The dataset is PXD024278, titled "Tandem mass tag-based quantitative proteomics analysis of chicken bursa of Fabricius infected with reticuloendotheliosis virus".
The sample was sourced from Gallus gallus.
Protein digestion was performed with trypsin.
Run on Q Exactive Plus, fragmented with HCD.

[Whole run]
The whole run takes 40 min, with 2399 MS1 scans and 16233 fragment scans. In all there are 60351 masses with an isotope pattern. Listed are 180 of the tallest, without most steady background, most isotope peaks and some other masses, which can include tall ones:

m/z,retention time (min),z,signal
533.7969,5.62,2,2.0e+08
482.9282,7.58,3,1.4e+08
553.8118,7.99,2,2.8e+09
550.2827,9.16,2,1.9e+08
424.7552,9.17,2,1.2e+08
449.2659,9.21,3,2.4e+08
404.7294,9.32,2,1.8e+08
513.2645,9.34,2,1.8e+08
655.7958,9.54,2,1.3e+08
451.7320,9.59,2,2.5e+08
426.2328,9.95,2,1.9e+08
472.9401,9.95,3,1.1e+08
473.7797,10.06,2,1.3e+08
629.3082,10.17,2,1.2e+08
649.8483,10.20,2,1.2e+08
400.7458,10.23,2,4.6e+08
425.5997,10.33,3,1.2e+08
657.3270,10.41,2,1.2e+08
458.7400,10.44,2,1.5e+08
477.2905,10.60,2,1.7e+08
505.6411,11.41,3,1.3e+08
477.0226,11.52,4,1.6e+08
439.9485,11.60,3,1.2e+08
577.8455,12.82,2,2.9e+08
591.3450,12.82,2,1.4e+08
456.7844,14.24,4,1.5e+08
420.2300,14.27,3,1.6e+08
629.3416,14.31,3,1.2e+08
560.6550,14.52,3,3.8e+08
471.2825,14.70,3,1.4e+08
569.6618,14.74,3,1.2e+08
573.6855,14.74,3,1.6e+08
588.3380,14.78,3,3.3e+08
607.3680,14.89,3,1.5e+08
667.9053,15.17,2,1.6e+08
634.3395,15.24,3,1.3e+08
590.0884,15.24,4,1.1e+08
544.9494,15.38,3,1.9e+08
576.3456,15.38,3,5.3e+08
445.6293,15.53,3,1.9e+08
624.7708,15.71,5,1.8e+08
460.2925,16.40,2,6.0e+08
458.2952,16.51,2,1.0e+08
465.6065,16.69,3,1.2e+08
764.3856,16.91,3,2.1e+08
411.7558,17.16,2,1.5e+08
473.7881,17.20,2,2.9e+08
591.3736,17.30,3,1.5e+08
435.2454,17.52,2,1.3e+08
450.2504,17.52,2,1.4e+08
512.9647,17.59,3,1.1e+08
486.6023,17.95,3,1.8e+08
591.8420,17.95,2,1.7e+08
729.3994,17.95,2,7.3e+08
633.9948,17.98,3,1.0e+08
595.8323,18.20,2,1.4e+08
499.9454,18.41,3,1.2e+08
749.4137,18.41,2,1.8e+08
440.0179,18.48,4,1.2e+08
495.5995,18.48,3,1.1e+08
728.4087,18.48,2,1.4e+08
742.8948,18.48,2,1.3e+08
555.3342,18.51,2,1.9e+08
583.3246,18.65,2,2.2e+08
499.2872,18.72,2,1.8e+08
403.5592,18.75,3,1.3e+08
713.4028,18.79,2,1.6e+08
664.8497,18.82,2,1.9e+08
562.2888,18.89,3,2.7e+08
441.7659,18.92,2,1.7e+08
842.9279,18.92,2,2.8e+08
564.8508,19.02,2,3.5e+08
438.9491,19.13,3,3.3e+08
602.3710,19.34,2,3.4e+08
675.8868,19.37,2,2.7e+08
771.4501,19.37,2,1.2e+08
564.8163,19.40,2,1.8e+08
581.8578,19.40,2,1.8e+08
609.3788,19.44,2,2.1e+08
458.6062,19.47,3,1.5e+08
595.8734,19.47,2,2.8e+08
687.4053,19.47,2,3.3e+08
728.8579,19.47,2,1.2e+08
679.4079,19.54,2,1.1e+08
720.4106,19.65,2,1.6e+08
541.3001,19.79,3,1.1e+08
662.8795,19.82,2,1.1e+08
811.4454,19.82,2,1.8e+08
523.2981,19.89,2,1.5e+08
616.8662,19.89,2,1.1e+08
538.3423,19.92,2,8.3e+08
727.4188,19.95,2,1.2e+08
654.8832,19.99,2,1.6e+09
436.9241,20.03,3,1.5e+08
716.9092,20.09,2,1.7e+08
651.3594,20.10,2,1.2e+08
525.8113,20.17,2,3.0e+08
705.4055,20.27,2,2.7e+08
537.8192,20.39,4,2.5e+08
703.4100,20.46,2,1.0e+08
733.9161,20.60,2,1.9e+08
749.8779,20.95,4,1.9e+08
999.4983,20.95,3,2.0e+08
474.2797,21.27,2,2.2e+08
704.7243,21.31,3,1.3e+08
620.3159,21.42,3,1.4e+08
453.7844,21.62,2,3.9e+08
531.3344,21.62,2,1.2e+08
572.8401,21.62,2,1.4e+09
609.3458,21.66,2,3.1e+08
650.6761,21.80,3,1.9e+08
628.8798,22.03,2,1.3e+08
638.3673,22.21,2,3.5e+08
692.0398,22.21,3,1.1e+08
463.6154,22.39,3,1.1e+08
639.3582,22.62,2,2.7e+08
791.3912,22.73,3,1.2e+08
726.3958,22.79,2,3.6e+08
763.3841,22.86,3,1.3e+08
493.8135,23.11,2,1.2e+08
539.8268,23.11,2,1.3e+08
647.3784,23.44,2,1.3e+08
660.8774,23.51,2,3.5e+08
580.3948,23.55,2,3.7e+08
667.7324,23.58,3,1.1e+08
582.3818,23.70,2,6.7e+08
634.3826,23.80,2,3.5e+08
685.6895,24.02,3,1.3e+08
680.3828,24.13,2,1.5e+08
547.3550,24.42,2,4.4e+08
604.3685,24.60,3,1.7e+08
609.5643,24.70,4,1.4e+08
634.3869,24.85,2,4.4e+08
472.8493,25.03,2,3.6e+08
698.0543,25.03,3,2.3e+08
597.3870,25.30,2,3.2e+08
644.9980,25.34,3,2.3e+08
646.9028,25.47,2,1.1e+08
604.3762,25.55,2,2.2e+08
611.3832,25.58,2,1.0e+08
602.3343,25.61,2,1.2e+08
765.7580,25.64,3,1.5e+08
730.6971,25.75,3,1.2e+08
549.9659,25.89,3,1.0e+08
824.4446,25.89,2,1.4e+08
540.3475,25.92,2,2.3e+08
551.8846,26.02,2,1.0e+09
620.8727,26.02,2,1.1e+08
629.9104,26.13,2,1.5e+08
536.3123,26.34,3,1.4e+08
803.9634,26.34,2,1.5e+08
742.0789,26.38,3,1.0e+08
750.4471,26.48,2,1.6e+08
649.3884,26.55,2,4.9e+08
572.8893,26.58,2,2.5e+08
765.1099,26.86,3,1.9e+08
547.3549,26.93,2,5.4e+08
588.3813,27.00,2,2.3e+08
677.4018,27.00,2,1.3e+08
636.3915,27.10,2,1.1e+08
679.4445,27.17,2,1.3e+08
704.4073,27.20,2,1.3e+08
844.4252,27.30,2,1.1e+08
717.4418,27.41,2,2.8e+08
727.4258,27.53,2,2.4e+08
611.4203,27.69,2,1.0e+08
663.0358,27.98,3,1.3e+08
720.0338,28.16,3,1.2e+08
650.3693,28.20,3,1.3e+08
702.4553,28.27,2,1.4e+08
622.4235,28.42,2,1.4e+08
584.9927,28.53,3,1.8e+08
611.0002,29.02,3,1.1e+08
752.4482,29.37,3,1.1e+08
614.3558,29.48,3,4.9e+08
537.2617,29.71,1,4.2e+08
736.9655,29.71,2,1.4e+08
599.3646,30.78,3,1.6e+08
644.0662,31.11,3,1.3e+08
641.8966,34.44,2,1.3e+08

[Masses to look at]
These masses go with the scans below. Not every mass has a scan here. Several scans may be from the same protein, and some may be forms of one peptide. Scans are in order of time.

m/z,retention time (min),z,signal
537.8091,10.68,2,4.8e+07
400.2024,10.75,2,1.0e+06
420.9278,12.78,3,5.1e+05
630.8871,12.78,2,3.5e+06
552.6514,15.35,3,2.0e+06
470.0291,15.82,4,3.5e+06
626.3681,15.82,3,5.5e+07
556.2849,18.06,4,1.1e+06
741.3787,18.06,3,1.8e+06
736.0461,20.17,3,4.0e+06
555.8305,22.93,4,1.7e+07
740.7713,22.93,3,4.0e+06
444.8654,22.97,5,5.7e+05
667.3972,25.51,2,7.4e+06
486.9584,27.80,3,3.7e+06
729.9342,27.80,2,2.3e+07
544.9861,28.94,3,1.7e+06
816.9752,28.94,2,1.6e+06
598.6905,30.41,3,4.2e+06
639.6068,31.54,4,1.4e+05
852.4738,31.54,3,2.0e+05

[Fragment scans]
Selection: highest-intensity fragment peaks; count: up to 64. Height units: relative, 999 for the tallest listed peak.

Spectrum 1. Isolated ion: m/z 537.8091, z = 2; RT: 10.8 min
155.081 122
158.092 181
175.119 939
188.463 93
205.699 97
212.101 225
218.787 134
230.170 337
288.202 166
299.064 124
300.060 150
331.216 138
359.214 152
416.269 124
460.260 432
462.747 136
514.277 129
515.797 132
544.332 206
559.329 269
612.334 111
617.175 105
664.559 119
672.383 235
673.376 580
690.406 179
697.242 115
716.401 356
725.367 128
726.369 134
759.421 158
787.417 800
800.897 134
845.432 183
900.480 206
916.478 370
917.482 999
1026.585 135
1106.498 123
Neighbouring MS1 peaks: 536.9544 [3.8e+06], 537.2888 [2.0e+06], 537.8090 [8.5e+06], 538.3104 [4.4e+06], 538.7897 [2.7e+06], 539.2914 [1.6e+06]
Candidate: [TMT6plex]-ETVNNIR
Confidence in the match: 0.80
Source protein: DNA topoisomerase 2-alpha (TOP2A, O42130), if the peptide is right
Peak assignments:
| m/z | ion |
|---|---|
| 158.092 | y1-17 |
| 175.119 | y1 |
| 230.170 | tag ion |
| 288.202 | y2 |
| 331.216 | a1 |
| 359.214 | b1 |
| 460.260 | b2 |
| 559.329 | b3 |
| 673.376 | b4 |
| 716.401 | y6 |
| 759.421 | a5 |
| 787.417 | b5 |

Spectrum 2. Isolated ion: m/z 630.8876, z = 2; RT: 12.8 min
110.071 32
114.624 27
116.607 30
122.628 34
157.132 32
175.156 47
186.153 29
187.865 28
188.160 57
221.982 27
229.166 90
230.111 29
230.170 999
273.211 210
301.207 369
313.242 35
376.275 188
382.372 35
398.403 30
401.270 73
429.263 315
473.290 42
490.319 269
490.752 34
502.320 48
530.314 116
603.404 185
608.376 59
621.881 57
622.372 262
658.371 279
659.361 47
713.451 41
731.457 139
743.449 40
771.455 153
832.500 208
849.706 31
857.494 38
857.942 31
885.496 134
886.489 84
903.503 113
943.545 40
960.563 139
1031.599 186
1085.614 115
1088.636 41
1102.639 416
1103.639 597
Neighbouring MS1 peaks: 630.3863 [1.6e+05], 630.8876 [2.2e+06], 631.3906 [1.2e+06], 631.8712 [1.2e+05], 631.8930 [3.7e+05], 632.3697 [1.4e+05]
Candidate: [TMT6plex]-AQTQLNK[TMT6plex]
Confidence in the match: 0.99
Source protein: DNA topoisomerase 2-alpha (TOP2A, O42130) (or a close relative)
Peak assignments:
| m/z | ion |
|---|---|
| 230.111 | internal-QT |
| 230.170 | tag ion |
| 273.211 | a1 |
| 301.207 | b1 |
| 376.275 | y1 |
| 401.270 | a2 |
| 429.263 | b2 |
| 473.290 | y2-17 |
| 490.319 | y2 |
| 502.320 | a3 |
| 530.314 | b3 |
| 603.404 | y3 |
| 621.881 | parent-18^2 |
| 622.372 | parent-17^2 |
| 658.371 | b4 |
| 713.451 | y4-18 |
| 731.457 | y4 |
| 771.455 | b5 |
| 832.500 | y5 |
| 885.496 | b6 |
| 943.545 | y6-17 |
| 960.563 | y6 |

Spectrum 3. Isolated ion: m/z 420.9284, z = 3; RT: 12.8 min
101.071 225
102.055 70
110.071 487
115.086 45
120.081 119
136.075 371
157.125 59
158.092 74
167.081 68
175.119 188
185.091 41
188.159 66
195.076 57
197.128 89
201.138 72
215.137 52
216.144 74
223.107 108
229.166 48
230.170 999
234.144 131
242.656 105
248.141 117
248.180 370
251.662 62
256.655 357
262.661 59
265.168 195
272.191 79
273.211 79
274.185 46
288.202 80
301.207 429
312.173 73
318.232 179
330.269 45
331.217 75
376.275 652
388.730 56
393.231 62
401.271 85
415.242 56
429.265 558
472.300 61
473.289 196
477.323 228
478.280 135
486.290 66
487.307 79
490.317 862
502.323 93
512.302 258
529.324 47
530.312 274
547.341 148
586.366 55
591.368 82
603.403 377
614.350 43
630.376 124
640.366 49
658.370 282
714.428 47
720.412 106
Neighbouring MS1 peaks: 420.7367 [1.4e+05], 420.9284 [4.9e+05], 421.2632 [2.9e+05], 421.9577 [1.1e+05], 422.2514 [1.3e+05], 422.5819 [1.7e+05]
The same neutral mass as scan 2, in a different charge state and at about the same time. The peaks in common include scan 2's b1, b2, b3, b4, y1, y2 and y3.
Candidate: [TMT6plex]-AQTQLNK[TMT6plex]
Confidence in the match: 0.99
Source protein: DNA topoisomerase 2-alpha (TOP2A, O42130) (or a close relative)
Peak assignments:
| m/z | ion |
|---|---|
| 101.071 | immonium Q |
| 230.170 | tag ion |
| 273.211 | a1 |
| 301.207 | b1 |
| 376.275 | y1 |
| 401.271 | a2 |
| 429.265 | b2 |
| 473.289 | y2-17 |
| 490.317 | y2 |
| 502.323 | a3 |
| 512.302 | b3-18 |
| 530.312 | b3 |
| 603.403 | y3 |
| 630.376 | a4 |
| 640.366 | b4-18 |
| 658.370 | b4 |
| 714.428 | y4-17 |

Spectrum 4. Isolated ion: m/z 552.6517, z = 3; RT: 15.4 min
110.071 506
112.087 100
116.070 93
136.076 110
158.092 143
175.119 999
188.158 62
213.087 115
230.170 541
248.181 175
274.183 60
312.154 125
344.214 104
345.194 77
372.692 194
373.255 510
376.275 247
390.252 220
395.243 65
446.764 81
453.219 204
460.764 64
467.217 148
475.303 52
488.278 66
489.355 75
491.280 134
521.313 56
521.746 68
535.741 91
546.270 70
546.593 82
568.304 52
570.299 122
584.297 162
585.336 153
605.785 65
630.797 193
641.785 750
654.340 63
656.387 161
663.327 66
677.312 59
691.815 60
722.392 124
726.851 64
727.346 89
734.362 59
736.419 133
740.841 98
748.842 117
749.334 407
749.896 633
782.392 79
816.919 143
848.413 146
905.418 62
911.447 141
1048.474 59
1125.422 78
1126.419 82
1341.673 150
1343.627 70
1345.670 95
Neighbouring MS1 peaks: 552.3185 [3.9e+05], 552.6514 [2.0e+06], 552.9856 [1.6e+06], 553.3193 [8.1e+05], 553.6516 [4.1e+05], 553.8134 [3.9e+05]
Candidate: [TMT6plex]-DK[TMT6plex]SMSC[Carbamidomethyl]IK[TMT6plex]
Confidence in the match: 0.90
Source protein: DNA topoisomerase 2-alpha (TOP2A, O42130)
Peak assignments:
| m/z | ion |
|---|---|
| 230.170 | tag ion |
| 345.194 | b1 |
| 376.275 | y1 |
| 395.243 | b3^2 |
| 460.764 | b4^2 |
| 489.355 | y2 |
| 584.297 | b6^2 |
| 656.387 | y7^2 |
| 736.419 | y4 |

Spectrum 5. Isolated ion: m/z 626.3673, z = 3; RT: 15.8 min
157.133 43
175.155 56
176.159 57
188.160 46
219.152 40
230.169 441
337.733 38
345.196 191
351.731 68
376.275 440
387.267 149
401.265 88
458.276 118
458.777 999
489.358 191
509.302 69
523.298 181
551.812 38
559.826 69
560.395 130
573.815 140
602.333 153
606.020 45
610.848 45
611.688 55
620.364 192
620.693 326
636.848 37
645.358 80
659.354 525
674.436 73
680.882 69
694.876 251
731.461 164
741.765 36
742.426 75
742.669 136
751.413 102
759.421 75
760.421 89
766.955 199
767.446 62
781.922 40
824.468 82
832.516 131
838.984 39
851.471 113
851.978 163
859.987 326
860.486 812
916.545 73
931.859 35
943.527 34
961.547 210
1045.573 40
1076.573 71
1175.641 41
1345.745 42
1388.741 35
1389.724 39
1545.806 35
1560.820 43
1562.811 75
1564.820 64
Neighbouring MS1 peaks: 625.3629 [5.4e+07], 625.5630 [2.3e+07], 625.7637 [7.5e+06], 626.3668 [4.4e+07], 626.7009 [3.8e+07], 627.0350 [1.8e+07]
Candidate: [TMT6plex]-DK[TMT6plex]VDETGNALK[TMT6plex]
Confidence in the match: 0.99
Source protein: DNA topoisomerase 2-alpha (TOP2A, O42130)
Peak assignments:
| m/z | ion |
|---|---|
| 230.169 | tag ion |
| 345.196 | b1 |
| 351.731 | b2^2 |
| 376.275 | y1 |
| 401.265 | b3^2 |
| 458.777 | b4^2 |
| 489.358 | y2 |
| 523.298 | b5^2 |
| 560.395 | y3 |
| 573.815 | b6^2 |
| 602.333 | b7^2 |
| 620.364 | parent-18^3 |
| 620.693 | parent-17^3 |
| 659.354 | b8^2 |
| 674.436 | y4 |
| 694.876 | b9^2 |
| 731.461 | y5 |
| 751.413 | b10^2 |
| 766.955 | y10^2 |
| 832.516 | y6 |
| 916.545 | b4 |
| 943.527 | y7-18 |
| 961.547 | y7 |
| 1076.573 | y8 |
| 1175.641 | y9 |
| 1388.741 | b9 |

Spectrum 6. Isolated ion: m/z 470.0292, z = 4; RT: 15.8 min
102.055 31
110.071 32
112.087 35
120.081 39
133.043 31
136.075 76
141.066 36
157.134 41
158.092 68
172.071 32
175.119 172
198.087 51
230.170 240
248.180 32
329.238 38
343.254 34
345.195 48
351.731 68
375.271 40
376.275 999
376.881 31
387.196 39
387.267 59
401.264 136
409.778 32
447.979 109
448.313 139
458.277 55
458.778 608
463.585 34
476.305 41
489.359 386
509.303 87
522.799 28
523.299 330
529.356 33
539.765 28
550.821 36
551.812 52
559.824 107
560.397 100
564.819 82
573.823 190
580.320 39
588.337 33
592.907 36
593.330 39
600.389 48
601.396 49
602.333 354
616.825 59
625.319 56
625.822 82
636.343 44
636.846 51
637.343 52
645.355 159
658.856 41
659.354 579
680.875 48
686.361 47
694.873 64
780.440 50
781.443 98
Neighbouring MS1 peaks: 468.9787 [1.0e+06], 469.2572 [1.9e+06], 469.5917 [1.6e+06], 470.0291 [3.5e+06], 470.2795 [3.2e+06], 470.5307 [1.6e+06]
The same neutral mass as scan 5, at another charge and at about the same time. Shared peaks include that scan's b5^2, b6^2, b7^2, b8^2, b9^2, y1, y2 and y3.
Candidate: [TMT6plex]-DK[TMT6plex]VDETGNALK[TMT6plex]
Confidence in the match: 0.99
Source protein: DNA topoisomerase 2-alpha (TOP2A, O42130)
Peak assignments:
| m/z | ion |
|---|---|
| 102.055 | immonium E |
| 172.071 | internal-GN |
| 230.170 | tag ion |
| 345.195 | b1 |
| 351.731 | b2^2 |
| 376.275 | y1 |
| 401.264 | b3^2 |
| 458.778 | b4^2 |
| 489.359 | y2 |
| 523.299 | b5^2 |
| 560.397 | y3 |
| 564.819 | b6-18^2 |
| 573.823 | b6^2 |
| 593.330 | b7-18^2 |
| 602.333 | b7^2 |
| 659.354 | b8^2 |
| 686.361 | b9-17^2 |
| 694.873 | b9^2 |

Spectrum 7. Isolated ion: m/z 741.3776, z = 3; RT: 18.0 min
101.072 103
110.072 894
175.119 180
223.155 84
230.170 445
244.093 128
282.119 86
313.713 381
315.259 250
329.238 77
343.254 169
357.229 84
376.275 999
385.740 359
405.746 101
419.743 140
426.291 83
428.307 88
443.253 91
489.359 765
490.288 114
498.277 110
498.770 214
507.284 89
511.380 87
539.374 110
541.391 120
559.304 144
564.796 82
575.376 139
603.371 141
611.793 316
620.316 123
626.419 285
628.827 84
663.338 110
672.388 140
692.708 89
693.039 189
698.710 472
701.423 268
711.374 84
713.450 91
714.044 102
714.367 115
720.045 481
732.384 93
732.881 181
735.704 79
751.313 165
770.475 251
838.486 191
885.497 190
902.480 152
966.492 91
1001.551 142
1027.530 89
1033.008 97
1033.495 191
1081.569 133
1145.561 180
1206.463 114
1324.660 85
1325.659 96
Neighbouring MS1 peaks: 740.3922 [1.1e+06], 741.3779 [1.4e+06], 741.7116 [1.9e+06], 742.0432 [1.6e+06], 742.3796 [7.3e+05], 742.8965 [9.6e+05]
Candidate: [TMT6plex]-IM[Oxidation]IM[Oxidation]TDQDQDGSHIK[TMT6plex]
Confidence in the match: 0.99
Source protein: DNA topoisomerase 2-alpha (TOP2A, O42130) (or a close relative)
Peak assignments:
| m/z | ion |
|---|---|
| 101.072 | immonium Q |
| 110.072 | immonium H |
| 230.170 | tag ion |
| 244.093 | internal-DQ |
| 282.119 | internal-GSH |
| 313.713 | y3^2 |
| 315.259 | a1 |
| 343.254 | b1 |
| 357.229 | y4^2 |
| 376.275 | y1 |
| 385.740 | y5^2 |
| 426.291 | b2-64 |
| 443.253 | y6^2 |
| 489.359 | y2 |
| 490.288 | b2 |
| 498.277 | y7-18^2 |
| 498.770 | y7-17^2 |
| 507.284 | y7^2 |
| 539.374 | b3-64 |
| 564.796 | y8^2 |
| 575.376 | a3 |
| 603.371 | b3 |
| 620.316 | y9-17^2 |
| 626.419 | y3 |
| 628.827 | y9^2 |
| 713.450 | y4 |
| 720.045 | parent-64^3 |
| 735.704 | parent-17^3 |
| 770.475 | y5 |
| 885.497 | y6 |
| 902.480 | b6-64 |
| 966.492 | b6 |

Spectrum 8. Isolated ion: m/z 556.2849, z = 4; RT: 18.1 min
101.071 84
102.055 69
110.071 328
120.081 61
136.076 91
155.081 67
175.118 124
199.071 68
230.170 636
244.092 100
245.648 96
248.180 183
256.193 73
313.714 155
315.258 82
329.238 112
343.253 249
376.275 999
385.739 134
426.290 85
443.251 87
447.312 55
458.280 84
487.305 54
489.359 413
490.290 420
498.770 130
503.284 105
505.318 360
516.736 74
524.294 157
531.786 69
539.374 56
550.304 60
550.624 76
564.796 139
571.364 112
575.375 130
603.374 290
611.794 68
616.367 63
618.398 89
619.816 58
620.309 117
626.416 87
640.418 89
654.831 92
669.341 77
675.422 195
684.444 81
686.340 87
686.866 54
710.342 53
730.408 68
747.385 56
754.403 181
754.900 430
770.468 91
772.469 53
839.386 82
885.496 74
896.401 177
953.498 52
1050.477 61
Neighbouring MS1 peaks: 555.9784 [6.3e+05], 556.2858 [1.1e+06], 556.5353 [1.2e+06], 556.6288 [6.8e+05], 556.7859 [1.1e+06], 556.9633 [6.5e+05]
Same neutral mass as scan 7, at another charge and at about the same time. The peaks in common include scan 7's y2, y3, y3^2, y5, y5^2, y6, y6^2 and y8^2.
Candidate: [TMT6plex]-IM[Oxidation]IM[Oxidation]TDQDQDGSHIK[TMT6plex]
Confidence in the match: 0.99
Source protein: DNA topoisomerase 2-alpha (TOP2A, O42130) (or a close relative)
Peak assignments:
| m/z | ion |
|---|---|
| 101.071 | immonium Q |
| 110.071 | immonium H |
| 230.170 | tag ion |
| 244.092 | internal-DQ |
| 313.714 | y3^2 |
| 315.258 | a1 |
| 343.253 | b1 |
| 376.275 | y1 |
| 385.739 | y5^2 |
| 426.290 | b2-64 |
| 443.251 | y6^2 |
| 489.359 | y2 |
| 490.290 | b2 |
| 498.770 | y7-17^2 |
| 539.374 | b3-64 |
| 564.796 | y8^2 |
| 575.375 | a3 |
| 603.374 | b3 |
| 619.816 | y9-18^2 |
| 620.309 | y9-17^2 |
| 626.416 | y3 |
| 686.340 | y10^2 |
| 770.468 | y5 |
| 885.496 | y6 |

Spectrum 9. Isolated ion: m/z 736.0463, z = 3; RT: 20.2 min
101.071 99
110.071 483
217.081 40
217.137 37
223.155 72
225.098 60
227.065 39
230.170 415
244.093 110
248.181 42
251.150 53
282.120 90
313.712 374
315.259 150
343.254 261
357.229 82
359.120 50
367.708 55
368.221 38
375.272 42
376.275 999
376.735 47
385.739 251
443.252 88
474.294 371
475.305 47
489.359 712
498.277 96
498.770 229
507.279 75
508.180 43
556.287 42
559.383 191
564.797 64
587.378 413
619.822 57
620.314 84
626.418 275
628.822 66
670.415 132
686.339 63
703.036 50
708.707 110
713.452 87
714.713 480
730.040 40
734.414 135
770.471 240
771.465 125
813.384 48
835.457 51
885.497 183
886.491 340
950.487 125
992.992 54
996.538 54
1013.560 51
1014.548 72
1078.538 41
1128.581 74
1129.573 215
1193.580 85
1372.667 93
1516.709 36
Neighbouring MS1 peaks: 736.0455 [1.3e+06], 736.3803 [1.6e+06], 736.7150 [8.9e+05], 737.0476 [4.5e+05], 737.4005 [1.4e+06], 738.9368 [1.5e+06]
Relative to scan 8, the neutral mass is about 15.99 Da lighter. Shared peaks include that scan's y3, y3^2, y5, y5^2, y6, y6^2, y8^2 and y10^2. Shifted by that mass: that scan's b2 to 474.294, b3 to 587.378.
Candidate: [TMT6plex]-IMIM[Oxidation]TDQDQDGSHIK[TMT6plex]
Confidence in the match: 0.99
Source protein: DNA topoisomerase 2-alpha (TOP2A, O42130) (or a close relative)
Peak assignments:
| m/z | ion |
|---|---|
| 101.071 | immonium Q |
| 110.071 | immonium H |
| 217.081 | internal-TD |
| 223.155 | internal-HI-28 |
| 225.098 | internal-SH |
| 230.170 | tag ion |
| 244.093 | internal-DQ |
| 251.150 | internal-HI |
| 282.120 | internal-GSH |
| 313.712 | y3^2 |
| 315.259 | a1 |
| 343.254 | b1 |
| 357.229 | y4^2 |
| 359.120 | internal-DQD |
| 376.275 | y1 |
| 376.735 | y5-18^2 |
| 385.739 | y5^2 |
| 443.252 | y6^2 |
| 474.294 | b2 |
| 489.359 | y2 |
| 498.277 | y7-18^2 |
| 498.770 | y7-17^2 |
| 507.279 | y7^2 |
| 556.287 | y8-17^2 |
| 559.383 | a3 |
| 564.797 | y8^2 |
| 587.378 | b3 |
| 619.822 | y9-18^2 |
| 620.314 | y9-17^2 |
| 626.418 | y3 |
| 628.822 | y9^2 |
| 670.415 | b4-64 |
| 686.339 | y10^2 |
| 713.452 | y4 |
| 714.713 | parent-64^3 |
| 730.040 | parent-18^3 |
| 734.414 | b4 |
| 770.471 | y5 |
| 771.465 | b5-64 |
| 835.457 | b5 |
| 885.497 | y6 |
| 886.491 | b6-64 |
| 950.487 | b6 |
| 996.538 | y7-17 |
| 1013.560 | y7 |
| 1014.548 | b7-64 |
| 1078.538 | b7 |
| 1128.581 | y8 |
| 1129.573 | b8-64 |
| 1193.580 | b8 |
| 1372.667 | b10-64 |
| 1516.709 | b12-64 |

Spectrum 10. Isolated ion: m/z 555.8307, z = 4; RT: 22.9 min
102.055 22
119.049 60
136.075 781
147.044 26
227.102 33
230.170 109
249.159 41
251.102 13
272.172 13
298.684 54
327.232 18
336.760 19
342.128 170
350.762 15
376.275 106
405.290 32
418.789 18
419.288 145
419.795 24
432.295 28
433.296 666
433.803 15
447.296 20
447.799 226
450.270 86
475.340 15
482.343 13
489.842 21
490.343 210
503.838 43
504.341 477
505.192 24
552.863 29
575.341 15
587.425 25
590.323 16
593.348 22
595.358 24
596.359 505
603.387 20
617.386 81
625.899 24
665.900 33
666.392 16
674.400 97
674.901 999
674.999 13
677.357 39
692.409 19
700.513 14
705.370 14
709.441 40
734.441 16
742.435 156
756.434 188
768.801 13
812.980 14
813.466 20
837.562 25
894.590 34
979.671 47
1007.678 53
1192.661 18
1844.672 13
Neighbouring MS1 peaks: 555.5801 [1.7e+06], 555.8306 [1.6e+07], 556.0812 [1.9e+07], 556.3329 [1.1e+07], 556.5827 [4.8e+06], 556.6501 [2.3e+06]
Candidate: [TMT6plex]-K[TMT6plex]LHGLPEDYLYGK[TMT6plex]
Confidence in the match: 0.99
Source protein: a variant or close relative of DNA topoisomerase 2-alpha (TOP2A, O42130)
Peak assignments:
| m/z | ion |
|---|---|
| 102.055 | immonium E |
| 136.075 | immonium Y |
| 227.102 | internal-PE |
| 230.170 | tag ion |
| 298.684 | y3^2 |
| 342.128 | internal-PED |
| 350.762 | b2^2 |
| 376.275 | y1 |
| 419.288 | b3^2 |
| 433.296 | y2 |
| 447.799 | b4^2 |
| 450.270 | b8^3 |
| 504.341 | b5^2 |
| 505.192 | internal-PEDY |
| 552.863 | b6^2 |
| 587.425 | b1 |
| 596.359 | y3 |
| 617.386 | b7^2 |
| 665.900 | b8-18^2 |
| 666.392 | b8-17^2 |
| 674.901 | b8^2 |
| 692.409 | y4-17 |
| 700.513 | b2 |
| 709.441 | y4 |
| 756.434 | b9^2 |
| 812.980 | b10^2 |
| 837.562 | b3 |
| 894.590 | b4 |
| 1007.678 | b5 |

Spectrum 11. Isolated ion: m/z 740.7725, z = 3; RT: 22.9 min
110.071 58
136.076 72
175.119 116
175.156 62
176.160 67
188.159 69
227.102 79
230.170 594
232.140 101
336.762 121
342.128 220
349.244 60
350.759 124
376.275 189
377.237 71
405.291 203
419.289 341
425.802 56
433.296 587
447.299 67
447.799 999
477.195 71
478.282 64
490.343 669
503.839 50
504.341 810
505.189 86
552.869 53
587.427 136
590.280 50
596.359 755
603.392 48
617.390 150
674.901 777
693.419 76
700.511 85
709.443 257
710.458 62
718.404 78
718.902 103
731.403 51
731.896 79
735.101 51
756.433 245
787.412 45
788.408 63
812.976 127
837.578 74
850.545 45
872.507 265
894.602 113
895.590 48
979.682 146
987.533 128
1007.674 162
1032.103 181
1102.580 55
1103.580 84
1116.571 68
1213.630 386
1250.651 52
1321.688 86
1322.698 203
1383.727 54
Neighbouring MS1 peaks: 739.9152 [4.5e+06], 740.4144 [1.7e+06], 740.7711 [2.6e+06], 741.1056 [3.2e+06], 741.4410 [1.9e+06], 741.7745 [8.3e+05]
Same neutral mass as scan 10, at another charge and at about the same time. The peaks in common include scan 10's b7^2, b8^2, b9^2, b10^2, y1, y2, y3 and y4.
Candidate: [TMT6plex]-K[TMT6plex]LHGLPEDYLYGK[TMT6plex]
Confidence in the match: 0.99
Source protein: a variant or close relative of DNA topoisomerase 2-alpha (TOP2A, O42130)
Peak assignments:
| m/z | ion |
|---|---|
| 110.071 | immonium H |
| 136.076 | immonium Y |
| 227.102 | internal-PE |
| 230.170 | tag ion |
| 342.128 | internal-PED |
| 350.759 | b2^2 |
| 376.275 | y1 |
| 419.289 | b3^2 |
| 433.296 | y2 |
| 447.799 | b4^2 |
| 504.341 | b5^2 |
| 505.189 | internal-PEDY |
| 552.869 | b6^2 |
| 587.427 | b1 |
| 596.359 | y3 |
| 617.390 | b7^2 |
| 674.901 | b8^2 |
| 700.511 | b2 |
| 709.443 | y4 |
| 735.101 | parent-17^3 |
| 756.433 | b9^2 |
| 812.976 | b10^2 |
| 872.507 | y5 |
| 979.682 | a5 |
| 987.533 | y6 |
| 1007.674 | b5 |
| 1116.571 | y7 |
| 1213.630 | y8 |
| 1383.727 | y10 |

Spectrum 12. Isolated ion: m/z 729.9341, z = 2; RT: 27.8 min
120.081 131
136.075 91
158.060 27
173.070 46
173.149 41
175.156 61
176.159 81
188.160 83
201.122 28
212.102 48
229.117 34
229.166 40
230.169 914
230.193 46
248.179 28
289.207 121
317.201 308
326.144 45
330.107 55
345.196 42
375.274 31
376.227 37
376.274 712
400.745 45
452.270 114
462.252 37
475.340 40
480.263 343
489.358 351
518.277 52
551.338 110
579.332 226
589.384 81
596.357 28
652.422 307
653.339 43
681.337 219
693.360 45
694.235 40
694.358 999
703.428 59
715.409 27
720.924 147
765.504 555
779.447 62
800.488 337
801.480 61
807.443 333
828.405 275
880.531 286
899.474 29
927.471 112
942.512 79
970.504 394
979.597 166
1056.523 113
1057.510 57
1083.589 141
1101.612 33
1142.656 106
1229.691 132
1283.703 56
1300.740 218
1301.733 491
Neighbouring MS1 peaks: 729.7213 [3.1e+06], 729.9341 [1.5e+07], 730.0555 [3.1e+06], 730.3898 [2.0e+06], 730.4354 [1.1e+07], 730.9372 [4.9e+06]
Candidate: [TMT6plex]-SYVDLYLK[TMT6plex]
Confidence in the match: 0.99
Source protein: DNA topoisomerase 2-alpha (TOP2A, O42130)
Peak assignments:
| m/z | ion |
|---|---|
| 136.075 | immonium Y |
| 201.122 | internal-DL-28 |
| 229.117 | internal-DL |
| 230.169 | tag ion |
| 289.207 | a1 |
| 317.201 | b1 |
| 376.274 | y1 |
| 452.270 | a2 |
| 462.252 | b2-18 |
| 480.263 | b2 |
| 489.358 | y2 |
| 551.338 | a3 |
| 579.332 | b3 |
| 652.422 | y3 |
| 694.358 | b4 |
| 720.924 | parent-18^2 |
| 765.504 | y4 |
| 779.447 | a5 |
| 807.443 | b5 |
| 880.531 | y5 |
| 942.512 | a6 |
| 970.504 | b6 |
| 979.597 | y6 |
| 1083.589 | b7 |
| 1142.656 | y7 |

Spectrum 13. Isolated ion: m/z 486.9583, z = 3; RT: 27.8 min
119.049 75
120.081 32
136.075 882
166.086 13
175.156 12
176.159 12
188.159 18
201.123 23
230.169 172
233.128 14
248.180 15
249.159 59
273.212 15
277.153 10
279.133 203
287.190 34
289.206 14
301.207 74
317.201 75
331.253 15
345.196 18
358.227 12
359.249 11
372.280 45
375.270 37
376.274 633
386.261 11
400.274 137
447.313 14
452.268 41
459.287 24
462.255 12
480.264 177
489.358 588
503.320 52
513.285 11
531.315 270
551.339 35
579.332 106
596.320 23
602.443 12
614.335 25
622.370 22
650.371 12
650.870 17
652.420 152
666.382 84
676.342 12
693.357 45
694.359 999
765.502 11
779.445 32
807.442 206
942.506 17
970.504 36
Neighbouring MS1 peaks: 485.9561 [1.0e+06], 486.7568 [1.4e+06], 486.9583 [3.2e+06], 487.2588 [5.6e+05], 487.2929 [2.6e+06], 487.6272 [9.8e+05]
Same neutral mass as scan 12, in a different charge state and at about the same time. Recurring here: that scan's b3, b4, b5, b6, y1, y2, y3 and y4.
Candidate: [TMT6plex]-SYVDLYLK[TMT6plex]
Confidence in the match: 0.99
Source protein: DNA topoisomerase 2-alpha (TOP2A, O42130)
Peak assignments:
| m/z | ion |
|---|---|
| 136.075 | immonium Y |
| 230.169 | tag ion |
| 249.159 | internal-LY-28 |
| 277.153 | internal-LY |
| 289.206 | a1 |
| 317.201 | b1 |
| 359.249 | y1-17 |
| 376.274 | y1 |
| 452.268 | a2 |
| 462.255 | b2-18 |
| 480.264 | b2 |
| 489.358 | y2 |
| 551.339 | a3 |
| 579.332 | b3 |
| 652.420 | y3 |
| 676.342 | b4-18 |
| 694.359 | b4 |
| 765.502 | y4 |
| 779.445 | a5 |
| 807.442 | b5 |
| 942.506 | a6 |
| 970.504 | b6 |

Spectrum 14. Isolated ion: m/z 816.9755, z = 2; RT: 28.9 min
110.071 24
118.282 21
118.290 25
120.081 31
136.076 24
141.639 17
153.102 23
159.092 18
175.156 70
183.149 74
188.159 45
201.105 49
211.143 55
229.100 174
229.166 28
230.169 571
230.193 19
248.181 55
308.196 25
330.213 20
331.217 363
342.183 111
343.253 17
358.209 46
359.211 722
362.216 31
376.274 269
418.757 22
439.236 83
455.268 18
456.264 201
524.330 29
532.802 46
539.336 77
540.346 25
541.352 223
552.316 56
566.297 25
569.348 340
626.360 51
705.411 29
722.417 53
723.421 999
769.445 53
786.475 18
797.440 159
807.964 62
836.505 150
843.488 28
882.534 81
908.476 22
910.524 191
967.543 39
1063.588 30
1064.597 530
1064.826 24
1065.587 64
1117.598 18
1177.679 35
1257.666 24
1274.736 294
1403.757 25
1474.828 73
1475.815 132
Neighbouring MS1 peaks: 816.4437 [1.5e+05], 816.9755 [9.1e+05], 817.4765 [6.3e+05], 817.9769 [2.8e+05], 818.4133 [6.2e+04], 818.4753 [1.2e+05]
Candidate: [TMT6plex]-EPLPMLPSYK[TMT6plex]
Confidence in the match: 0.99
Source protein: DNA topoisomerase 2-alpha (TOP2A, O42130)
Peak assignments:
| m/z | ion |
|---|---|
| 136.076 | immonium Y |
| 183.149 | internal-PL-28 |
| 201.105 | internal-PM-28 |
| 211.143 | internal-PL |
| 229.100 | internal-PM |
| 230.169 | tag ion |
| 308.196 | internal-PLP |
| 331.217 | a1 |
| 342.183 | internal-LPM |
| 359.211 | b1 |
| 376.274 | y1 |
| 418.757 | y5^2 |
| 439.236 | internal-PLPM |
| 455.268 | internal-LPML |
| 456.264 | b2 |
| 532.802 | y7^2 |
| 539.336 | y2 |
| 541.352 | a3 |
| 552.316 | internal-PLPML |
| 569.348 | b3 |
| 705.411 | y4-18 |
| 723.421 | y4 |
| 769.445 | a5 |
| 797.440 | b5 |
| 807.964 | parent-18^2 |
| 836.505 | y5 |
| 882.534 | a6 |
| 910.524 | b6 |
| 967.543 | y6 |
| 1064.597 | y7 |
| 1177.679 | y8 |
| 1257.666 | b9 |
| 1274.736 | y9 |

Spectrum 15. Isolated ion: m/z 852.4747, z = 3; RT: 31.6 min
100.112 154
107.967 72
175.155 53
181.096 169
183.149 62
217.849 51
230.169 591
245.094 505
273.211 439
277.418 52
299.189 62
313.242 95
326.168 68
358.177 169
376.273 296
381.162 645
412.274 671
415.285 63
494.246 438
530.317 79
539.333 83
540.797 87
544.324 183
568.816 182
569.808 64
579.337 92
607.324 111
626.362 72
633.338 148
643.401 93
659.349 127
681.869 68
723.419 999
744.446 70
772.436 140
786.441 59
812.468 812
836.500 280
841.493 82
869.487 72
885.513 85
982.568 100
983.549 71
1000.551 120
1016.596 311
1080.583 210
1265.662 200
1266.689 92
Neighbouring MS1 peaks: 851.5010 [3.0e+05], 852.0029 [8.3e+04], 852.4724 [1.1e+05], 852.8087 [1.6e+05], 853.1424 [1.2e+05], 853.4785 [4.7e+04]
Relative to scan 14, this peptide measures about 922.47 Da heavier. Recurring here: scan 14's y1, y2, y4 and y5.
Candidate: [TMT6plex]-C[Trioxidation]LLDGK[TMT6plex]EPLPM[Oxidation]LPSYK[TMT6plex]
Confidence in the match: 0.85
Source protein: DNA topoisomerase 2-alpha (TOP2A, O42130)
Peak assignments:
| m/z | ion |
|---|---|
| 230.169 | tag ion |
| 245.094 | internal-PM[Oxidation] |
| 358.177 | internal-LPM[Oxidation] |
| 376.273 | y1 |
| 381.162 | b1 |
| 415.285 | internal-GK[TMT6plex] |
| 494.246 | b2 |
| 539.333 | y2 |
| 540.797 | y7^2 |
| 544.324 | internal-GK[TMT6plex]E |
| 568.816 | b6^2 |
| 579.337 | a3 |
| 607.324 | b3 |
| 626.362 | y3 |
| 633.338 | b7^2 |
| 659.349 | internal-DGK[TMT6plex]E |
| 681.869 | b8^2 |
| 723.419 | y4 |
| 836.500 | y5 |
| 983.549 | y6 |
| 1080.583 | y7 |
| 1265.662 | b7 |

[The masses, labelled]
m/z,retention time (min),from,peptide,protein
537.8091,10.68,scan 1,[TMT6plex]-ETVNNIR (uncertain),"TOP2A, if the peptide is right"
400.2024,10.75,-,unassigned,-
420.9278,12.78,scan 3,[TMT6plex]-AQTQLNK[TMT6plex],TOP2A (or a close relative)
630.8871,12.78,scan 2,[TMT6plex]-AQTQLNK[TMT6plex],TOP2A (or a close relative)
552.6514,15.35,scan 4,[TMT6plex]-DK[TMT6plex]SMSC[Carbamidomethyl]IK[TMT6plex],TOP2A
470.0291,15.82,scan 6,[TMT6plex]-DK[TMT6plex]VDETGNALK[TMT6plex],TOP2A
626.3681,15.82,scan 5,[TMT6plex]-DK[TMT6plex]VDETGNALK[TMT6plex],TOP2A
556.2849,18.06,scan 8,[TMT6plex]-IM[Oxidation]IM[Oxidation]TDQDQDGSHIK[TMT6plex],TOP2A (or a close relative)
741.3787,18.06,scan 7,[TMT6plex]-IM[Oxidation]IM[Oxidation]TDQDQDGSHIK[TMT6plex],TOP2A (or a close relative)
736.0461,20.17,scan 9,[TMT6plex]-IMIM[Oxidation]TDQDQDGSHIK[TMT6plex],TOP2A (or a close relative)
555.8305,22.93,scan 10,[TMT6plex]-K[TMT6plex]LHGLPEDYLYGK[TMT6plex],a variant or close relative of TOP2A
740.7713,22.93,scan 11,[TMT6plex]-K[TMT6plex]LHGLPEDYLYGK[TMT6plex],a variant or close relative of TOP2A
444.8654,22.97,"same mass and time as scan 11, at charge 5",[TMT6plex]-K[TMT6plex]LHGLPEDYLYGK[TMT6plex],a variant or close relative of TOP2A
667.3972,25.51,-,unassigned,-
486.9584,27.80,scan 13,[TMT6plex]-SYVDLYLK[TMT6plex],TOP2A
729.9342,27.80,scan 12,[TMT6plex]-SYVDLYLK[TMT6plex],TOP2A
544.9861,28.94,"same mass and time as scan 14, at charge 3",[TMT6plex]-EPLPMLPSYK[TMT6plex],TOP2A
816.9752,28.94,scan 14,[TMT6plex]-EPLPMLPSYK[TMT6plex],TOP2A
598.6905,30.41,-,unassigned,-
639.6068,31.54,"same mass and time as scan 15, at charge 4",[TMT6plex]-C[Trioxidation]LLDGK[TMT6plex]EPLPM[Oxidation]LPSYK[TMT6plex],TOP2A
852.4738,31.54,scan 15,[TMT6plex]-C[Trioxidation]LLDGK[TMT6plex]EPLPM[Oxidation]LPSYK[TMT6plex],TOP2A

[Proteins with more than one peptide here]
- Scans 2, 3, 4, 5, 6, 7, 8, 9, 10, 11, 12, 13, 14 and 15: 8 peptides of DNA topoisomerase 2-alpha (TOP2A, O42130) or of its close relatives. Scan 1 may belong here too.